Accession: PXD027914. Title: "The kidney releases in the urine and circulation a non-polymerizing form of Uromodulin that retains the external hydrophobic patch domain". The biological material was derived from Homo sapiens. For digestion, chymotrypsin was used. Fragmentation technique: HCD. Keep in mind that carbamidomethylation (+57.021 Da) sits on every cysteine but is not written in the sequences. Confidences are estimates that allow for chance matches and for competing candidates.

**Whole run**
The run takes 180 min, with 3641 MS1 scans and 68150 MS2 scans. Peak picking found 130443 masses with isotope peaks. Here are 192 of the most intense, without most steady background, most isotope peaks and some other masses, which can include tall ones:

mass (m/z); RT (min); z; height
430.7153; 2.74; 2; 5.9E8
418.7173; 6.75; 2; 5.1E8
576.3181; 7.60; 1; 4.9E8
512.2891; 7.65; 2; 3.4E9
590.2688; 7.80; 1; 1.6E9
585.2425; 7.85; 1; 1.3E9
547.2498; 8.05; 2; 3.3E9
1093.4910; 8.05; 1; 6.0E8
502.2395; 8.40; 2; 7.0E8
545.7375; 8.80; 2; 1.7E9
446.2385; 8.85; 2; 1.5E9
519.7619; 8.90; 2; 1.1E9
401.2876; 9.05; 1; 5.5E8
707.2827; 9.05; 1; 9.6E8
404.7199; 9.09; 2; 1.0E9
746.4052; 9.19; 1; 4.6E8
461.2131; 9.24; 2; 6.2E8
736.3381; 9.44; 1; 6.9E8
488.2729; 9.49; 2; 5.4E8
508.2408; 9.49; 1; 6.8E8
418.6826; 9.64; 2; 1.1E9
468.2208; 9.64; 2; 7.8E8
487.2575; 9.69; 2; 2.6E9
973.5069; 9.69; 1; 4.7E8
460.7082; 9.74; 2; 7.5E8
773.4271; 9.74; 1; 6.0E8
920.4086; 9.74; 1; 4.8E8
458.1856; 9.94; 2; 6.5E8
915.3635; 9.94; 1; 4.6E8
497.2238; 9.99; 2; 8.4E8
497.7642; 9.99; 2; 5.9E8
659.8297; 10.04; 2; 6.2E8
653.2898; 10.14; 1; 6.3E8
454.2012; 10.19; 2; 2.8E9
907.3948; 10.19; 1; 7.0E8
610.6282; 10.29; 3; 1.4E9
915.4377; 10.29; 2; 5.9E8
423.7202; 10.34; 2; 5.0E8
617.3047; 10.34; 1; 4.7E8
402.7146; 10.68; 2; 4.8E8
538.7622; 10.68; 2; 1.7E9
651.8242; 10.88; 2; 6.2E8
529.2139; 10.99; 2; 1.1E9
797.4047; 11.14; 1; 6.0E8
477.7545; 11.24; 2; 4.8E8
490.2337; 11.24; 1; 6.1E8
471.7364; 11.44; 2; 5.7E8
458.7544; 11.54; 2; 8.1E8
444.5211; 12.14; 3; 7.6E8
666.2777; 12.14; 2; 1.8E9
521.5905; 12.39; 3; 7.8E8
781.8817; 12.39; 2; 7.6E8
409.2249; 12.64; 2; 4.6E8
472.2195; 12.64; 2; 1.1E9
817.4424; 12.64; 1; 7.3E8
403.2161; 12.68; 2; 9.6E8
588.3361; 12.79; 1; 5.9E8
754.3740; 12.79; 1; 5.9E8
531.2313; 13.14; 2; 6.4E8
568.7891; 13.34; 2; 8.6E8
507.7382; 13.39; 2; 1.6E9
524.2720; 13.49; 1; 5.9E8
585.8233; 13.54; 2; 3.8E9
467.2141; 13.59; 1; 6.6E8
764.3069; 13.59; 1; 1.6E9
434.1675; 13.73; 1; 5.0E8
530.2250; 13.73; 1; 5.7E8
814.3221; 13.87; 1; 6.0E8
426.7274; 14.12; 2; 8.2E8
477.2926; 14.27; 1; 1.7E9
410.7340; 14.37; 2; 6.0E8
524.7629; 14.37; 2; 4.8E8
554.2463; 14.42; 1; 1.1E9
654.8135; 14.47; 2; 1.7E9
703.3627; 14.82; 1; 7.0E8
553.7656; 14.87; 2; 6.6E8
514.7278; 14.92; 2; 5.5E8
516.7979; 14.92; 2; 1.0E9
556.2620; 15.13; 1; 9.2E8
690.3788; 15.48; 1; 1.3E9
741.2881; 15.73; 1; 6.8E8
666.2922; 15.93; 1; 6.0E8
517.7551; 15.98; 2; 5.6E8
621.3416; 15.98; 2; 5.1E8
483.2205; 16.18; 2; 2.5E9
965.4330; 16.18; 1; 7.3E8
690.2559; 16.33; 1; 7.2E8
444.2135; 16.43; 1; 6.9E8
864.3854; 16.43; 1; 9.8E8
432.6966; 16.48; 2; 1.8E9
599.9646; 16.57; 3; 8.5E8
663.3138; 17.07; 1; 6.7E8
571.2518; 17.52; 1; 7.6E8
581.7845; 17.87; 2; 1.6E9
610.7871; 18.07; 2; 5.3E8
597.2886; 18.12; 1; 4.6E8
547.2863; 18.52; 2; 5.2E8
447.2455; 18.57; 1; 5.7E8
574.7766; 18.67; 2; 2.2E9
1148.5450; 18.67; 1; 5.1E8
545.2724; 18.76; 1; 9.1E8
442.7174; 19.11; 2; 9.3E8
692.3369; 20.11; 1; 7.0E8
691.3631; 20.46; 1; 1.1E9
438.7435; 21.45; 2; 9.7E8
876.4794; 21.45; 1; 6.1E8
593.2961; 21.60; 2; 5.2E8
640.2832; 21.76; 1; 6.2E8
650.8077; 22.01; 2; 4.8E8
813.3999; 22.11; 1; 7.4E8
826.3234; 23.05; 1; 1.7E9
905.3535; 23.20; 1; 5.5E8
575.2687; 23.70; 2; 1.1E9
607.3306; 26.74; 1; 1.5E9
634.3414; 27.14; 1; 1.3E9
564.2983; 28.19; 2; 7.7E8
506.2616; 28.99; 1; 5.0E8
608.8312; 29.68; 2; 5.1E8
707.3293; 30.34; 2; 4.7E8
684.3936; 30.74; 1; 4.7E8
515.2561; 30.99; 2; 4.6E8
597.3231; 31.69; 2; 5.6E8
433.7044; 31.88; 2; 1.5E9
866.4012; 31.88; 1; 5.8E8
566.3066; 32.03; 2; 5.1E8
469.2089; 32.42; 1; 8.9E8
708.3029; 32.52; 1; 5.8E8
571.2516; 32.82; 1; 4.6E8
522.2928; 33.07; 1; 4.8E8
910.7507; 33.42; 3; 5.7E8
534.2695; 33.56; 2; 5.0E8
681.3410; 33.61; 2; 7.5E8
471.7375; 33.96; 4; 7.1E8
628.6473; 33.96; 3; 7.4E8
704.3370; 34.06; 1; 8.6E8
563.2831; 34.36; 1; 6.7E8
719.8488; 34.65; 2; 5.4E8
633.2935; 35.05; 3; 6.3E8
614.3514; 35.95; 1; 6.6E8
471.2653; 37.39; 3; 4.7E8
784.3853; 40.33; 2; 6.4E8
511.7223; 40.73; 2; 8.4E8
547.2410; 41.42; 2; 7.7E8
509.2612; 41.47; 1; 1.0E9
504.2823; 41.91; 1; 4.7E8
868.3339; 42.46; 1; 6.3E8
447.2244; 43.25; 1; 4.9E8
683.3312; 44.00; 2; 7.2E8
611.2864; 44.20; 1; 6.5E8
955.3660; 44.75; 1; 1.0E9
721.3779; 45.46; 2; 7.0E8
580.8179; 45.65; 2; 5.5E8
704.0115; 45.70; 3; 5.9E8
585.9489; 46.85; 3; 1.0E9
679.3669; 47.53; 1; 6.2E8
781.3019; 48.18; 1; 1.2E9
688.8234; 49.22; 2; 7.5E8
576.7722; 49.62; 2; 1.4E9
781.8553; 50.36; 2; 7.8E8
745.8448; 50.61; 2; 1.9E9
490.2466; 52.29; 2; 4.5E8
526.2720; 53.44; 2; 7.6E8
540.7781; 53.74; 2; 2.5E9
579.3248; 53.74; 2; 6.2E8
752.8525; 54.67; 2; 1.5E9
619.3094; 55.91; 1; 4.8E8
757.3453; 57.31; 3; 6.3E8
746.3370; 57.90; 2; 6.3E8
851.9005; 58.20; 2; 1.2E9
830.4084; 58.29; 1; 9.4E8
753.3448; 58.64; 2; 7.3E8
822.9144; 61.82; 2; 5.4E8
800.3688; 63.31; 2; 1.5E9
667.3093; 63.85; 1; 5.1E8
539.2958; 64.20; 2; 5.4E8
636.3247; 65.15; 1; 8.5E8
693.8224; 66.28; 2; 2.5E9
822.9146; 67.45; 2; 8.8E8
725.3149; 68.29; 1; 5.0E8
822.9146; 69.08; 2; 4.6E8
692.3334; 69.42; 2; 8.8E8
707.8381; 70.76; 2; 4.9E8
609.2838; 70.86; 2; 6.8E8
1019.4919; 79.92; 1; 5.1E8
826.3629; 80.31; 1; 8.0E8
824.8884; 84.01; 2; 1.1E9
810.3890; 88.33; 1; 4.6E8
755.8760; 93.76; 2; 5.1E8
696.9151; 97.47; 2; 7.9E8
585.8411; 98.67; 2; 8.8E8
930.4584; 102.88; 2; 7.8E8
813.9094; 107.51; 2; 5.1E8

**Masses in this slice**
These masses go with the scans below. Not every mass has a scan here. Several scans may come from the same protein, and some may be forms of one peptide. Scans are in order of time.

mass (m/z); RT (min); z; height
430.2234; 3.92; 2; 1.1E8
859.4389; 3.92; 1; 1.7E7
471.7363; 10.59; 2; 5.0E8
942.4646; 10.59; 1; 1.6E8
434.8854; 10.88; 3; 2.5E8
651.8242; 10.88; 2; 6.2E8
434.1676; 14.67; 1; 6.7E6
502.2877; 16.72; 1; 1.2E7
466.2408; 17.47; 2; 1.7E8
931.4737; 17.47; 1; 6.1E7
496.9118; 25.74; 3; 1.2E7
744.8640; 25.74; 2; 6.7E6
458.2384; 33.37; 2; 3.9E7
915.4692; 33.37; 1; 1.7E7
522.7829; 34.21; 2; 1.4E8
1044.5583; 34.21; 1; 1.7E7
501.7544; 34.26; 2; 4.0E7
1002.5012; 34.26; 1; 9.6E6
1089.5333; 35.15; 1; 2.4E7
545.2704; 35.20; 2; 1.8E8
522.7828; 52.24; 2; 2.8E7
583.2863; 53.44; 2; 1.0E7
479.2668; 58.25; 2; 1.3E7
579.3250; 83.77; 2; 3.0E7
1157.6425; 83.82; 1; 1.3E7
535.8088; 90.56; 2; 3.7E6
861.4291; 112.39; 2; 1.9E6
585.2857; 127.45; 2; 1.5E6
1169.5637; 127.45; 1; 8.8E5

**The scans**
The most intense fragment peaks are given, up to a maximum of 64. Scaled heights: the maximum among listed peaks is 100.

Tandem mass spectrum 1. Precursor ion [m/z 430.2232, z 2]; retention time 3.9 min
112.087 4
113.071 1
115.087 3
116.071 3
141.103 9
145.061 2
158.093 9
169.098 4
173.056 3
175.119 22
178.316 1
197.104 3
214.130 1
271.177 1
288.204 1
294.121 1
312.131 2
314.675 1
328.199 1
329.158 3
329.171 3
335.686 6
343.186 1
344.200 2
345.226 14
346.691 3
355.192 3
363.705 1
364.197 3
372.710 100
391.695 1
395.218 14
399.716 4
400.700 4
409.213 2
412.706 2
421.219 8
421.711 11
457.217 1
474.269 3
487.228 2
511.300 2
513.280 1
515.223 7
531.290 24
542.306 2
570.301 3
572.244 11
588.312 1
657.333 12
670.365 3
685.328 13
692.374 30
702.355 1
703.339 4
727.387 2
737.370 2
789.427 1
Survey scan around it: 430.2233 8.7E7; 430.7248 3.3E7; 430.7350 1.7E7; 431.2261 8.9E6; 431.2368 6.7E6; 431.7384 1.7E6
Matched peaks: y1 175.12, y2 288.20, y3 345.23, y4 474.27, y5 531.29, y6²⁺ 344.20, y7²⁺ 372.71, b2 173.06, b3 329.16, b5 515.22, b6 572.24, b7 685.33, y1-NH3 158.09, y2-NH3 271.18, y3-NH3 328.20, y5-H2O 513.28, y6-NH3 670.37, y6-NH3²⁺ 335.69, y7-NH3 727.39, y7-H2O²⁺ 363.71, y7-NH3²⁺ 364.20, b3-NH3 312.13, a2 145.06, a5 487.23, a7 657.33, p-H2O²⁺ 421.22, p-NH3²⁺ 421.71, internal GR 214.13, imm. R-NH3 112.09
Best candidate: DGRGEGLR
Probability correct: 99%
Alternatives: -
Source protein: Inter-alpha-trypsin inhibitor heavy chain H4 (ITIH4, Q14624)

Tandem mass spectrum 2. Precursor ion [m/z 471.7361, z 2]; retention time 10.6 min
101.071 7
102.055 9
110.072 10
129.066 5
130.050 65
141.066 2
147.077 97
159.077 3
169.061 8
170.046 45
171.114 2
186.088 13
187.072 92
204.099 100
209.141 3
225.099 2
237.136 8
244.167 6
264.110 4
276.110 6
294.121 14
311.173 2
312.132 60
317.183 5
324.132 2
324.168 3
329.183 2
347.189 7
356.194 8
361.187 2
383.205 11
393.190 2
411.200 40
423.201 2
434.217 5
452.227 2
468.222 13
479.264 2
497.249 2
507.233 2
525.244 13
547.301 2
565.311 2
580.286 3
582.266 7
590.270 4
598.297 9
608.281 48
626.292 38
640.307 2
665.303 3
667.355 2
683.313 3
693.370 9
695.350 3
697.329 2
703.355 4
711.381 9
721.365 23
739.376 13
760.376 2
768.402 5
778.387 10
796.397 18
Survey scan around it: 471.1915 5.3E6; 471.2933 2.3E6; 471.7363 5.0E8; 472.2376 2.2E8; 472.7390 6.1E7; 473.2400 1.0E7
Matched peaks: y1 147.08, y2 204.10, y3 317.18, y8 768.40, b3 312.13, b4 411.20, b5 468.22, b6 525.24, b7 626.29, b8 739.38, b9 796.40, y1-H2O 129.07, y1-NH3 130.05, y2-H2O 186.09, y2-NH3 187.07, b3-H2O 294.12, b4-H2O 393.19, b6-H2O 507.23, b7-H2O 608.28, b8-H2O 721.37, b8-H2O²⁺ 361.19, b9-H2O 778.39, a4 383.21, a6 497.25, a7 598.30, a8 711.38, internal GT-H2O 141.07, internal GT 159.08, internal LG 171.11, internal HV-CO 209.14, internal SH 225.10, internal HV 237.14, internal SHV 324.17, internal GGTL 329.18, imm. Q 101.07, imm. H 110.07
Best candidate: SSHVGGTLGQ
Probability correct: 99%
Alternatives: -
Source protein: Inter-alpha-trypsin inhibitor heavy chain H4 (ITIH4, Q14624)

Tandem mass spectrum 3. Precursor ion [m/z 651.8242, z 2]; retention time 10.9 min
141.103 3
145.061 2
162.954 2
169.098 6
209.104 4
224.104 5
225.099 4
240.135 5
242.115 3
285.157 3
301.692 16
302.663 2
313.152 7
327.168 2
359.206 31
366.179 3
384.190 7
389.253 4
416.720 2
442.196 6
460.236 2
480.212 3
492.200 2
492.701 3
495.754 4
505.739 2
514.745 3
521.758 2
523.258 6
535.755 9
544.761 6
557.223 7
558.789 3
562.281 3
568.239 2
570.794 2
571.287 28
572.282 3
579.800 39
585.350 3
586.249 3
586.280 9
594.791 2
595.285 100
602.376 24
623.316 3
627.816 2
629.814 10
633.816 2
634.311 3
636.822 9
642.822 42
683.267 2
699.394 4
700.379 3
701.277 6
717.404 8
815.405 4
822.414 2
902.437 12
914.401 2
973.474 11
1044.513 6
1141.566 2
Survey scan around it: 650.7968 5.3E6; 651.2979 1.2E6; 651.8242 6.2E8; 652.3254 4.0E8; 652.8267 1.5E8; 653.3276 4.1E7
Matched peaks: y3 389.25, y5 602.38, y6 717.40, y6²⁺ 359.21, y7²⁺ 416.72, y8²⁺ 460.24, y9²⁺ 495.75, y11²⁺ 579.80, y12²⁺ 623.32, b2 145.06, b3 242.12, b4 313.15, b5 384.19, b7 586.25, b8 701.28, b10 914.40, b11²⁺ 535.76, b12²⁺ 586.28, y5-NH3 585.35, y6-H2O 699.39, y6-NH3 700.38, y7-NH3 815.41, y8-NH3 902.44, y9-NH3 973.47, y10-NH3 1044.51, y11-NH3 1141.57, y11-H2O²⁺ 570.79, y11-NH3²⁺ 571.29, b3-H2O 224.10, b5-H2O 366.18, b7-H2O 568.24, b8-H2O 683.27, a4 285.16, p-H2O²⁺ 642.82, internal PA-CO 141.10, internal PA 169.10, internal PAA 240.14, internal SPAA 327.17, internal PAASD 442.20, internal PAASDD 557.22
Best candidate: GSPAASDDGRRTL
Probability correct: 99%
Alternatives: -
Source protein: Inter-alpha-trypsin inhibitor heavy chain H4 (ITIH4, Q14624)

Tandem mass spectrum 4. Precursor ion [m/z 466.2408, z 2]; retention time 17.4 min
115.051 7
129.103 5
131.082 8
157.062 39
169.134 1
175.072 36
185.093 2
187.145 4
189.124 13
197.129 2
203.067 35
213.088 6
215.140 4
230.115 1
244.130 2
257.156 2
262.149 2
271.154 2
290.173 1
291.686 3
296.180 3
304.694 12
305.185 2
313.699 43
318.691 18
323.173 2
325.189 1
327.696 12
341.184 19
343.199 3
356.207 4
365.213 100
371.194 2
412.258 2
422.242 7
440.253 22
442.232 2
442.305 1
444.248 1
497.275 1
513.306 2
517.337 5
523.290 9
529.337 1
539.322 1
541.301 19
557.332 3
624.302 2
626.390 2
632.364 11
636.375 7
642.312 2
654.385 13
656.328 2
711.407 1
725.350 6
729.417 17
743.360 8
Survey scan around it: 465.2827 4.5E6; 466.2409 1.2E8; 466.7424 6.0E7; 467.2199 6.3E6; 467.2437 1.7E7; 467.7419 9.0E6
Matched peaks: y2 189.12, y3 290.17, y5 517.34, y6 632.36, y7 729.42, y7²⁺ 365.21, b2 203.07, b6 642.31, b7 743.36, y7-H2O 711.41, y7-H2O²⁺ 356.21, b6-H2O 624.30, b7-H2O 725.35, a2 175.07, internal DP-CO 185.09, internal TI-CO 187.15, internal TI-H2O 197.13, internal DP 213.09, internal TI 215.14, internal DK 244.13, internal PDK 341.18, internal DKV 343.20, internal PDKV 440.25, internal KVTI 442.31, internal DKVT 444.25, internal PDKVT 541.30, internal PDKVTI 654.39
Best candidate: SDPDKVTIG
Probability correct: 99%
Alternatives: -
Source protein: Inter-alpha-trypsin inhibitor heavy chain H4 (ITIH4, Q14624)

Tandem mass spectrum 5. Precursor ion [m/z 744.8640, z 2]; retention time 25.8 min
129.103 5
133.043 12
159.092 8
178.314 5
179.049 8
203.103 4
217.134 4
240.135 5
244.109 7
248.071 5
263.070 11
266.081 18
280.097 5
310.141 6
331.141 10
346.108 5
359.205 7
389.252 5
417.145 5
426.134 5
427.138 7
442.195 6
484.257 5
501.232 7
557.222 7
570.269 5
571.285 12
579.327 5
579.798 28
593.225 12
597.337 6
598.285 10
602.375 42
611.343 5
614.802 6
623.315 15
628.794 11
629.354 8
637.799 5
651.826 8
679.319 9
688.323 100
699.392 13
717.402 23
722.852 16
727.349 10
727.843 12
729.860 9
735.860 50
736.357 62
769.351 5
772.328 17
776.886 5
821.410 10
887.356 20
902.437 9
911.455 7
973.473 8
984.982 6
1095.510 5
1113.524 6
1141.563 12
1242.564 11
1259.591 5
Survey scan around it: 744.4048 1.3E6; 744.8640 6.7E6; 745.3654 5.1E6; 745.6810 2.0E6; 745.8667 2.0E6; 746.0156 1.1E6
Against scan 3, this peptide measures about 186.08 Da heavier. Recurring here: scan 3's y3, y5, y6, y11²⁺ and y12²⁺. Shifted by that mass, divided by the ion's charge: that scan's b2 to 331.14 (b3 here), b5 to 570.27 (b6 here), b7 to 772.33 (b8 here), b8 to 887.36 (b9 here), b11²⁺ to 628.79 (b12²⁺ here).
Matched peaks: y3 389.25, y5 602.38, y6 717.40, y11²⁺ 579.80, y12²⁺ 623.32, y13²⁺ 651.83, b2 244.11, b3 331.14, b6 570.27, b8 772.33, b9 887.36, b12²⁺ 628.79, b13²⁺ 679.32, y6-H2O 699.39, y8-NH3 902.44, y9-NH3 973.47, y11-NH3 1141.56, y11-NH3²⁺ 571.29, y12-NH3²⁺ 614.80, p-H2O²⁺ 735.86, p-NH3²⁺ 736.36, internal PAA 240.14, internal PAASD 442.20, internal PAASDD 557.22, imm. W 159.09
Best candidate: WGSPAASDDGRRTL
Probability correct: 99%
Alternatives: -
Source protein: Inter-alpha-trypsin inhibitor heavy chain H4 (ITIH4, Q14624)

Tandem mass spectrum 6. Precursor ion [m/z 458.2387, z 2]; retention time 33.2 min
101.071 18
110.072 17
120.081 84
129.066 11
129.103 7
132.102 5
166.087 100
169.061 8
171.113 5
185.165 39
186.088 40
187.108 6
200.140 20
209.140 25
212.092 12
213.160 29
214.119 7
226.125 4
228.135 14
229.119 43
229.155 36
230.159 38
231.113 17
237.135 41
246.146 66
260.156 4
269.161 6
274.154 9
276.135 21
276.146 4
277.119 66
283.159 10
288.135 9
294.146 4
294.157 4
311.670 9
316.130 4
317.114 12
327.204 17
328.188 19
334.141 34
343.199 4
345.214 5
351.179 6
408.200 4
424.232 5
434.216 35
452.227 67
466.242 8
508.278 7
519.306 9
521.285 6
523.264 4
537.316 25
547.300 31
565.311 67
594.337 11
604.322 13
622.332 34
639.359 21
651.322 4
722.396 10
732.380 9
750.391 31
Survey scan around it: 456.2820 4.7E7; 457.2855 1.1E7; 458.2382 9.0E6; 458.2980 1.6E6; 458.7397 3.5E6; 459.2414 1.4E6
Matched peaks: y1 166.09, y2 294.15, b2 237.14, b3 294.16, b4 351.18, b5 452.23, b6 565.31, b6²⁺ 283.16, b7 622.33, b7²⁺ 311.67, b8 750.39, y2-H2O 276.14, y2-NH3 277.12, y3-NH3 334.14, b3-H2O 276.15, b5-H2O 434.22, b6-H2O 547.30, b6-H2O²⁺ 274.15, b7-H2O 604.32, b8-H2O 732.38, a2 209.14, a5 424.23, a6 537.32, a7 594.34, a8 722.40, internal LG 171.11, internal GQ 186.09, internal VGG 214.12, imm. Q 101.07, imm. H 110.07, imm. F 120.08
Best candidate: HVGGTLGQF
Probability correct: 99%
Alternatives: -
Source protein: Inter-alpha-trypsin inhibitor heavy chain H4 (ITIH4, Q14624)

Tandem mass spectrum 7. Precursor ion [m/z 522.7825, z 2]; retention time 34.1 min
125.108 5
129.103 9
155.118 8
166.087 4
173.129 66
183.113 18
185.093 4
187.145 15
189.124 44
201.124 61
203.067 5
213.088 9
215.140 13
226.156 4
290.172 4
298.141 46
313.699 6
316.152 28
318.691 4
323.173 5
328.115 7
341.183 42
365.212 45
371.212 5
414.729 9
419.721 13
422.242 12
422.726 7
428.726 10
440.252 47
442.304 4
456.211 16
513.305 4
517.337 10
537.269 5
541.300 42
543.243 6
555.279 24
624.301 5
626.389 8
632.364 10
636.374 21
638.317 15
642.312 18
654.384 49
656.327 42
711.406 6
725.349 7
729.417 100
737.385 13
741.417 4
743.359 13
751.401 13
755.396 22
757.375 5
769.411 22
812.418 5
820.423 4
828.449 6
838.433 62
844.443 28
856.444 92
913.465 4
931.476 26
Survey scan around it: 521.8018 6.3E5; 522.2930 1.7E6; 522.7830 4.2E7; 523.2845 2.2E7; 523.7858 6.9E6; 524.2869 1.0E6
Against scan 4, this peptide measures about 113.08 Da heavier. Shared peaks include that scan's y2, y3, y5, y6, y7 and y7²⁺. Shifted by that mass: that scan's b2 to 316.15 (b3 here), b6 to 755.40 (b7 here), b7 to 856.44 (b8 here).
Matched peaks: y2 189.12, y3 290.17, y5 517.34, y6 632.36, y7 729.42, y7²⁺ 365.21, y8 844.44, y8²⁺ 422.73, y9 931.48, b2 201.12, b3 316.15, b6 656.33, b7 755.40, b8 856.44, b8²⁺ 428.73, y7-H2O 711.41, y9-H2O 913.47, b2-H2O 183.11, b3-H2O 298.14, b6-H2O 638.32, b7-H2O 737.39, b8-H2O 838.43, b8-H2O²⁺ 419.72, a2 173.13, a8 828.45, internal DP-CO 185.09, internal TI-CO 187.15, internal SD 203.07, internal DP 213.09, internal TI 215.14, internal DPD 328.12, internal PDK 341.18, internal PDKV 440.25, internal KVTI 442.30, internal DPDK 456.21, internal PDKVT 541.30, internal PDKVTI 654.38
Best candidate: LSDPDKVTIG
Probability correct: 99%
Alternatives: -
Source protein: Inter-alpha-trypsin inhibitor heavy chain H4 (ITIH4, Q14624)

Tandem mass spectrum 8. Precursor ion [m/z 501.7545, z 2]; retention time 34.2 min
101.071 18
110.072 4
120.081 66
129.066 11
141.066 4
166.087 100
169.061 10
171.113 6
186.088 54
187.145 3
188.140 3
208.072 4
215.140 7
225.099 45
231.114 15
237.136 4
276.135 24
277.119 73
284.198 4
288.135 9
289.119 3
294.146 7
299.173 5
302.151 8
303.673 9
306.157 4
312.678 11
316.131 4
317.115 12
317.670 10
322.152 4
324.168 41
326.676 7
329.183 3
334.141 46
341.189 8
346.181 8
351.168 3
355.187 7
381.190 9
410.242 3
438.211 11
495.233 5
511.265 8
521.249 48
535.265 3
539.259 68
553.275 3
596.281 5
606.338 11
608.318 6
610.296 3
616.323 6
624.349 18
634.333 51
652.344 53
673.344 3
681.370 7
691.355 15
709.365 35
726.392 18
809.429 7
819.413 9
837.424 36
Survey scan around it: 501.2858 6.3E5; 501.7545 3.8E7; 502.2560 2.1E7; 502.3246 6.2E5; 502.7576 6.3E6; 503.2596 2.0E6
Against scan 6, this peptide measures about 87.03 Da heavier. Shared peaks include that scan's y1 and y2. Shifted by that mass: scan 6's b2 to 324.17 (b3 here), b3 to 381.19 (b4 here), b4 to 438.21 (b5 here), b5 to 539.26 (b6 here), b6 to 652.34 (b7 here).
Matched peaks: y1 166.09, y2 294.15, y3 351.17, b2 225.10, b3 324.17, b4 381.19, b5 438.21, b6 539.26, b7 652.34, b7²⁺ 326.68, b8 709.37, b8²⁺ 355.19, b9 837.42, y2-H2O 276.14, y2-NH3 277.12, y3-NH3 334.14, b3-H2O 306.16, b6-H2O 521.25, b7-H2O 634.33, b7-H2O²⁺ 317.67, b8-H2O 691.36, b8-H2O²⁺ 346.18, b9-H2O 819.41, a6 511.27, a7 624.35, a8 681.37, a9 809.43, internal LG 171.11, internal GQ 186.09, internal TL-CO 187.15, internal TL 215.14, internal HV 237.14, internal LGQ 299.17, internal GGTL 329.18, imm. Q 101.07, imm. H 110.07, imm. F 120.08
Best candidate: SHVGGTLGQF
Probability correct: 99%
Alternatives: -
Source protein: Inter-alpha-trypsin inhibitor heavy chain H4 (ITIH4, Q14624)

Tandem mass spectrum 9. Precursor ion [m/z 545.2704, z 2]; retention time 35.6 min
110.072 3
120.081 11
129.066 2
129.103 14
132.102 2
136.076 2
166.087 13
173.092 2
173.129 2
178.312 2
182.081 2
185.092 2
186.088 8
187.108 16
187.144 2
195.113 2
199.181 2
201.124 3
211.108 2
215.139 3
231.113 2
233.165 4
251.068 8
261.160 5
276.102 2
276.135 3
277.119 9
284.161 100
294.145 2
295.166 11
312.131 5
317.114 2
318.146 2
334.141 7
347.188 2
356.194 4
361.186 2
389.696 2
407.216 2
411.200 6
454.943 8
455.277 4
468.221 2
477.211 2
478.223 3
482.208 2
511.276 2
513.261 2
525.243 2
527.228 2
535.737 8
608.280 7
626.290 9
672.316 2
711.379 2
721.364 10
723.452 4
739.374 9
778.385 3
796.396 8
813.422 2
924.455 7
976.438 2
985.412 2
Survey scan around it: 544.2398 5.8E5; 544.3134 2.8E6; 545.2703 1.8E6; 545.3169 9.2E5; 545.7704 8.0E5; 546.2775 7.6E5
Against scan 8, this peptide measures about 87.03 Da heavier. Shared peaks include that scan's y1 and y2. Shifted by that mass: scan 8's b2 to 312.13 (b3 here), b3 to 411.20 (b4 here), b4 to 468.22 (b5 here), b5 to 525.24 (b6 here), b6 to 626.29 (b7 here).
Matched peaks: y1 166.09, y2 294.15, b3 312.13, b4 411.20, b5 468.22, b6 525.24, b7 626.29, b8 739.37, b9 796.40, b10 924.46, y2-H2O 276.14, y2-NH3 277.12, y3-NH3 334.14, b7-H2O 608.28, b8-H2O 721.36, b8-H2O²⁺ 361.19, b9-H2O 778.39, b9-H2O²⁺ 389.70, a8 711.38, imm. H 110.07, imm. F 120.08
Best candidate: SSHVGGTLGQF
Probability correct: 99%
Alternatives: -
Source protein: Inter-alpha-trypsin inhibitor heavy chain H4 (ITIH4, Q14624)

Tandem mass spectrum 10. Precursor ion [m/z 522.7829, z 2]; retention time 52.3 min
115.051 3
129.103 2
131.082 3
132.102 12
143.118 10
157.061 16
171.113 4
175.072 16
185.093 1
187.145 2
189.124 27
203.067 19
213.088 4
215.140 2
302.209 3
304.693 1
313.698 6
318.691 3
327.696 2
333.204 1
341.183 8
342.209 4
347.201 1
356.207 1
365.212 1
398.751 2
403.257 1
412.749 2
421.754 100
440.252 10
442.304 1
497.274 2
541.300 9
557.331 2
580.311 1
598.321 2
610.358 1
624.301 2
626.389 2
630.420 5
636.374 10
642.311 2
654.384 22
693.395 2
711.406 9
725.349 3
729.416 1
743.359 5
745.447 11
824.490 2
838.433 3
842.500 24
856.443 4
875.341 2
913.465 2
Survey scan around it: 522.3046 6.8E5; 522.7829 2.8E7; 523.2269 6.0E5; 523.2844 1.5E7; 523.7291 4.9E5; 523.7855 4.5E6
Relative to scan 4, the neutral mass is about 113.08 Da heavier. Shared peaks include that scan's b2, b6 and b7. Shifted by that mass: scan 4's y2 to 302.21 (y3 here), y3 to 403.26 (y4 here), y5 to 630.42 (y6 here), y6 to 745.45 (y7 here), y7 to 842.50 (y8 here).
Matched peaks: y1 132.10, y2 189.12, y3 302.21, y4 403.26, y6 630.42, y7 745.45, y8 842.50, y8²⁺ 421.75, b2 203.07, b6 642.31, b7 743.36, b8 856.44, b9 913.47, y2-H2O 171.11, y8-H2O 824.49, y8-H2O²⁺ 412.75, b6-H2O 624.30, b7-H2O 725.35, b8-H2O 838.43, a2 175.07, internal DP-CO 185.09, internal TI-CO 187.15, internal DP 213.09, internal TI 215.14, internal PDK 341.18, internal PDKV 440.25, internal KVTI 442.30, internal PDKVT 541.30, internal PDKVTI 654.38
Best candidate: SDPDKVTIGL
Probability correct: 99%
Alternatives: -
Source protein: Inter-alpha-trypsin inhibitor heavy chain H4 (ITIH4, Q14624)

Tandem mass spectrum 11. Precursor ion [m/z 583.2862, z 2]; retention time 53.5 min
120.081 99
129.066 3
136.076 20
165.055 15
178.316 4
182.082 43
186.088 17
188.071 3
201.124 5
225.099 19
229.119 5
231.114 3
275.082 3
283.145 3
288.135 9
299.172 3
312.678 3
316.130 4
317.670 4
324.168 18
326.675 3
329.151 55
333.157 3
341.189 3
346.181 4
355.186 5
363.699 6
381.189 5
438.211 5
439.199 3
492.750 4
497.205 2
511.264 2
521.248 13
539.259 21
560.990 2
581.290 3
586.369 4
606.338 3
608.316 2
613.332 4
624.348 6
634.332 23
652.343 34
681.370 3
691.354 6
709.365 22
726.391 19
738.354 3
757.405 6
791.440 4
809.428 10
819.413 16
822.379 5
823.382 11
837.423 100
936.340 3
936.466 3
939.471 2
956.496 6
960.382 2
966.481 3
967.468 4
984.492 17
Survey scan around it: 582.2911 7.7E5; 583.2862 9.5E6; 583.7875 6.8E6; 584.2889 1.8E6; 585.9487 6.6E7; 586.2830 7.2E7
Relative to scan 8, this peptide measures about 163.06 Da heavier. Shared peaks include that scan's b4, b5, b6, b7, b7²⁺, b8, b8²⁺ and b9. Shifted by that mass: that scan's y1 to 329.15 (y2 here).
Matched peaks: y1 182.08, y2 329.15, b2 225.10, b3 324.17, b4 381.19, b5 438.21, b6 539.26, b7 652.34, b7²⁺ 326.68, b8 709.37, b8²⁺ 355.19, b9 837.42, b10 984.49, b10²⁺ 492.75, y3-H2O 439.20, y4-NH3 497.21, b6-H2O 521.25, b7-H2O 634.33, b7-H2O²⁺ 317.67, b8-H2O 691.35, b8-H2O²⁺ 346.18, b9-H2O 819.41, b10-H2O 966.48, b10-NH3 967.47, a6 511.26, a7 624.35, a8 681.37, a9 809.43, a10 956.50, internal GQ 186.09, internal LGQ 299.17, internal GQF 333.16, imm. F 120.08, imm. Y 136.08
Best candidate: SHVGGTLGQFY
Probability correct: 99%
Alternatives: -
Source protein: Inter-alpha-trypsin inhibitor heavy chain H4 (ITIH4, Q14624)

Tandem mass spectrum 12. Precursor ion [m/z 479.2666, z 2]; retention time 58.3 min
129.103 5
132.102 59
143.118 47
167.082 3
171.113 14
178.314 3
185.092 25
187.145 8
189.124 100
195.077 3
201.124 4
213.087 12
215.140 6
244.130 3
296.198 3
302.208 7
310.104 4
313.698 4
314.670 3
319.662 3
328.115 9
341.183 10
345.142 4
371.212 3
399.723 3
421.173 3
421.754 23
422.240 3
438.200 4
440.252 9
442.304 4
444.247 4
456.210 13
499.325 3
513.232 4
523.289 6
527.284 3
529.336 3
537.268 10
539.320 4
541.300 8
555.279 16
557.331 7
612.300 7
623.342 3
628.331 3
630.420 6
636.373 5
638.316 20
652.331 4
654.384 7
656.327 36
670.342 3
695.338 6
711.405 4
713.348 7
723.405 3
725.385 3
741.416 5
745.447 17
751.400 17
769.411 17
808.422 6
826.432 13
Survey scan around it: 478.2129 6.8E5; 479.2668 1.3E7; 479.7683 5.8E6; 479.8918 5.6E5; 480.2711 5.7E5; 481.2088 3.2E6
Compared with scan 10, this peptide measures about 87.03 Da lighter. Recurring here: scan 10's y1, y2, y3, y6, y7 and y8²⁺. Moved by the same mass: scan 10's b6 to 555.28 (b5 here), b7 to 656.33 (b6 here), b8 to 769.41 (b7 here), b9 to 826.43 (b8 here).
Matched peaks: y1 132.10, y2 189.12, y3 302.21, y6 630.42, y7 745.45, y8²⁺ 421.75, b2 213.09, b3 328.12, b4 456.21, b5 555.28, b6 656.33, b7 769.41, b8 826.43, y2-H2O 171.11, b2-H2O 195.08, b3-H2O 310.10, b4-H2O 438.20, b5-H2O 537.27, b6-H2O 638.32, b6-H2O²⁺ 319.66, b7-H2O 751.40, b8-H2O 808.42, a2 185.09, a5 527.28, a6 628.33, a7 741.42, internal TI-CO 187.15, internal VT 201.12, internal TI 215.14, internal DK 244.13, internal PDK 341.18, internal PDKV 440.25, internal KVTI 442.30, internal DKVT 444.25, internal PDKVT 541.30, internal PDKVTI 654.38
Best candidate: DPDKVTIGL
Probability correct: 99%
Alternatives: -
Source protein: Inter-alpha-trypsin inhibitor heavy chain H4 (ITIH4, Q14624)

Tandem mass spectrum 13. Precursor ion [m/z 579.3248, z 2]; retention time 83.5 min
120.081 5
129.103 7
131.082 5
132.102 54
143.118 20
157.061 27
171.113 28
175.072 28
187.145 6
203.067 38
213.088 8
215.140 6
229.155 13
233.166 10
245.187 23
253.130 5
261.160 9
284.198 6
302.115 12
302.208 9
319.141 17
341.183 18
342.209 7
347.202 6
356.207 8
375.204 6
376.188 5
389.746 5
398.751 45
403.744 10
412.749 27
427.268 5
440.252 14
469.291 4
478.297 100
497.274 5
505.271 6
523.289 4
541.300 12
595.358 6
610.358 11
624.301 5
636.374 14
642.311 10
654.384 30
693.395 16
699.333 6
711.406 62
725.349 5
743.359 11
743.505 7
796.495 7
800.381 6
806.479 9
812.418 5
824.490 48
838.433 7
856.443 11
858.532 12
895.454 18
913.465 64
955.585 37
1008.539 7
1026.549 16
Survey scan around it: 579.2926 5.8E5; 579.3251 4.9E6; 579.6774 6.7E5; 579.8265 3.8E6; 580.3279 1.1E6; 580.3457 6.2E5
Against scan 10, the neutral mass is about 113.08 Da heavier. The peaks in common include that scan's b2, b6, b7, b8, b9 and y1. Moved by the same mass, divided by the ion's charge: scan 10's y2 to 302.21 (y3 here), y6 to 743.51 (y7 here), y7 to 858.53 (y8 here), y8 to 955.59 (y9 here), y8²⁺ to 478.30 (y9²⁺ here).
Matched peaks: y1 132.10, y2 245.19, y3 302.21, y7 743.51, y8 858.53, y9 955.59, y9²⁺ 478.30, b2 203.07, b6 642.31, b7 743.36, b8 856.44, b9 913.47, b10 1026.55, y3-H2O 284.20, y9-H2O²⁺ 469.29, b6-H2O 624.30, b7-H2O 725.35, b8-H2O 838.43, b9-H2O 895.45, b10-H2O 1008.54, b10-NH3²⁺ 505.27, a2 175.07, internal IG-CO 143.12, internal IG 171.11, internal TI-CO 187.15, internal DP 213.09, internal TI 215.14, internal PDK 341.18, internal PDKV 440.25, internal PDKVT 541.30, internal PDKVTI 654.38
Best candidate: SDPDKVTIGLL
Probability correct: 99%
Alternatives: -
Source protein: Inter-alpha-trypsin inhibitor heavy chain H4 (ITIH4, Q14624)

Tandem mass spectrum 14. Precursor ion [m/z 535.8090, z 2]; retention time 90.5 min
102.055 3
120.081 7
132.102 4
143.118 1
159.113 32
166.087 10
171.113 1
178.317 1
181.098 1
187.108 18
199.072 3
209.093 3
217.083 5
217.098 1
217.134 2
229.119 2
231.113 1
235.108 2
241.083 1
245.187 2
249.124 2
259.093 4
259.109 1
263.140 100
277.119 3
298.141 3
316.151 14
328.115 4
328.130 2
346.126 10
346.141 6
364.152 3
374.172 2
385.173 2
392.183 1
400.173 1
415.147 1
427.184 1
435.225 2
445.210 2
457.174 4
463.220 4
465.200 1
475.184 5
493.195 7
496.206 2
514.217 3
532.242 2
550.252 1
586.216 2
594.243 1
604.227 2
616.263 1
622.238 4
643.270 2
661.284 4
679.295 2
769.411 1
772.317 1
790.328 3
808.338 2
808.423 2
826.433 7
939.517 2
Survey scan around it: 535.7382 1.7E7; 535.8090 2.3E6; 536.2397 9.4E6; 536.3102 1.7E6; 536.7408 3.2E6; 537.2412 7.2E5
Relative to scan 13, this peptide measures about 87.03 Da lighter. Recurring here: scan 13's y1 and y2. Moved by the same mass: that scan's b8 to 769.41 (b7 here), b9 to 826.43 (b8 here), b10 to 939.52 (b9 here).
Matched peaks: y1 132.10, y2 245.19, b3 328.12, b7 769.41, b8 826.43, b9 939.52, b8-H2O 808.42
Best candidate: DPDKVTIGLL
Probability correct: 60%
Alternatives: -
Source protein: Inter-alpha-trypsin inhibitor heavy chain H4 (ITIH4, Q14624), if the peptide is right

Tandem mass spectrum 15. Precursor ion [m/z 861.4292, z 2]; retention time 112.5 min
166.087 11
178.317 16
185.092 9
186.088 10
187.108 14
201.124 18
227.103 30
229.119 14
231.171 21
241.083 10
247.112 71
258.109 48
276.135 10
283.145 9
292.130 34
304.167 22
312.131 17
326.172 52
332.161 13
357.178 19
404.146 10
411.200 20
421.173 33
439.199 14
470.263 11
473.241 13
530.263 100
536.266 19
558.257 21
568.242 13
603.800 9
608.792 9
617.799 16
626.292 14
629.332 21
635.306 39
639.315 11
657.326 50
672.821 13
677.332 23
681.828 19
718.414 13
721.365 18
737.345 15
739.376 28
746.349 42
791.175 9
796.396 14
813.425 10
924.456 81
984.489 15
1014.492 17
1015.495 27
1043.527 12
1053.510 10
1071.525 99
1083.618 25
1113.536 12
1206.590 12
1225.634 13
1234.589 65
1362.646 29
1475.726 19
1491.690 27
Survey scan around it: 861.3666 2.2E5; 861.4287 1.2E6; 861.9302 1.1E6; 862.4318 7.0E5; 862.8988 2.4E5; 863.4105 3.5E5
Relative to scan 9, the neutral mass is about 632.32 Da heavier. Shared peaks include scan 9's b3, b4, b7, b8, b9 and b10.
Matched peaks: y2 231.17, b3 312.13, b4 411.20, b7 626.29, b8 739.38, b9 796.40, b10 924.46, b11 1071.53, b11²⁺ 536.27, b12 1234.59, b12²⁺ 617.80, b13 1362.65, b13²⁺ 681.83, b14 1491.69, b14²⁺ 746.35, y4-H2O 470.26, b8-H2O 721.37, b11-H2O 1053.51, b12-H2O²⁺ 608.79, b13-H2O²⁺ 672.82, b14-H2O²⁺ 737.35, a11 1043.53, a12 1206.59, internal QEV 357.18, internal YQE 421.17, internal QFY 439.20, internal FYQE 568.24
Best candidate: SSHVGGTLGQFYQEVL
Probability correct: 99%
Alternatives: -
Source protein: Inter-alpha-trypsin inhibitor heavy chain H4 (ITIH4, Q14624)

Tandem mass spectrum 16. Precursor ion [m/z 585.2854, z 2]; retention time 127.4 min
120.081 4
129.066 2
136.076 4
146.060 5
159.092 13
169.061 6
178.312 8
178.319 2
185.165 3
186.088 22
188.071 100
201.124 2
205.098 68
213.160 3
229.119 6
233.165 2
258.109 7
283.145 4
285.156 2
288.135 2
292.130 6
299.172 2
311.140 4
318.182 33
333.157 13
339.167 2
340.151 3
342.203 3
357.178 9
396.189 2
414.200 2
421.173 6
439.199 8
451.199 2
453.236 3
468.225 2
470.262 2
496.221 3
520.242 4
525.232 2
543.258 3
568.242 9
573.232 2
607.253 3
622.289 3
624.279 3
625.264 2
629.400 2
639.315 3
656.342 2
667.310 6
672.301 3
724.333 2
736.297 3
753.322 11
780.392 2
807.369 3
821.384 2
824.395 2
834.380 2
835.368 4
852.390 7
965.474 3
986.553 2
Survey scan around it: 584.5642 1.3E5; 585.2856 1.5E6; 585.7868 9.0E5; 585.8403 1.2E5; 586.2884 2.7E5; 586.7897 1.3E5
Matched peaks: y1 205.10, y2 318.18, b2 186.09, b3 333.16, b4 496.22, b5 624.28, b6 753.32, b7 852.39, b8 965.47, y5-H2O 656.34, b2-NH3 169.06, b5-NH3 607.25, b6-NH3 736.30, b7-H2O 834.38, b7-NH3 835.37, a4 468.23, a7 824.40, internal VL-CO 185.17, internal EV-CO 201.12, internal VL 213.16, internal EV 229.12, internal QE 258.11, internal FY-CO 283.15, internal YQ 292.13, internal FY 311.14, internal QEV-H2O 339.17, internal EVL 342.20, internal QEV 357.18, internal YQE 421.17, internal QFY 439.20, internal QEVL 470.26, internal YQEV 520.24, internal FYQE 568.24, imm. F 120.08, imm. Y 136.08, imm. W 159.09
Best candidate: GQFYQEVLW
Probability correct: 99%
Alternatives: -
Source protein: Inter-alpha-trypsin inhibitor heavy chain H4 (ITIH4, Q14624)

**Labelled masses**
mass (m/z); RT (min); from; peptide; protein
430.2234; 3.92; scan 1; DGRGEGLR; ITIH4
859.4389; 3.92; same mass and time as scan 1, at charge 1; DGRGEGLR; ITIH4
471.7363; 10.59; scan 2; SSHVGGTLGQ; ITIH4
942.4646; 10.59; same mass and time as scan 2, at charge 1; SSHVGGTLGQ; ITIH4
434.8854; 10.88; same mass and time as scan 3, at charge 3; GSPAASDDGRRTL; ITIH4
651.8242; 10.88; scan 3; GSPAASDDGRRTL; ITIH4
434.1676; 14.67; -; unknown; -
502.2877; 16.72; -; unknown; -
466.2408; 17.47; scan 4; SDPDKVTIG; ITIH4
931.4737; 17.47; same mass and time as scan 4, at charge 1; SDPDKVTIG; ITIH4
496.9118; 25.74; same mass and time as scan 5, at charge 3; WGSPAASDDGRRTL; ITIH4
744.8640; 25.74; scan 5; WGSPAASDDGRRTL; ITIH4
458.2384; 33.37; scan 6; HVGGTLGQF; ITIH4
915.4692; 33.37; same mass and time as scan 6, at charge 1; HVGGTLGQF; ITIH4
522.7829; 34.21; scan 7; LSDPDKVTIG; ITIH4
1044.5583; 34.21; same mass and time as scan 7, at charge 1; LSDPDKVTIG; ITIH4
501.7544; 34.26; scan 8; SHVGGTLGQF; ITIH4
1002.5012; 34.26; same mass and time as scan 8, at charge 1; SHVGGTLGQF; ITIH4
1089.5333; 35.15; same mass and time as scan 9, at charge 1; SSHVGGTLGQF; ITIH4
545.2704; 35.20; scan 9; SSHVGGTLGQF; ITIH4
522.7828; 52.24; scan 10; SDPDKVTIGL; ITIH4
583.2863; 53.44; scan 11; SHVGGTLGQFY; ITIH4
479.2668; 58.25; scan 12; DPDKVTIGL; ITIH4
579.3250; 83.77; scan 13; SDPDKVTIGLL; ITIH4
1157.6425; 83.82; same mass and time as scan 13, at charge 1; SDPDKVTIGLL; ITIH4
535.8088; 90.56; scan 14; DPDKVTIGLL (uncertain); ITIH4, if the peptide is right
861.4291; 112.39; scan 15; SSHVGGTLGQFYQEVL; ITIH4
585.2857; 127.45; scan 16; GQFYQEVLW; ITIH4
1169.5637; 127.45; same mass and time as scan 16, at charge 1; GQFYQEVLW; ITIH4

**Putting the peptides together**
- Scans 1, 2, 3, 4, 5, 6, 7, 8, 9, 10, 11, 12, 13, 15 and 16: 15 peptides of Inter-alpha-trypsin inhibitor heavy chain H4 (ITIH4, Q14624). These scans cover residues 837-848, 851-858 and 868-897 of its 930 residues. Scan 14 may belong here too.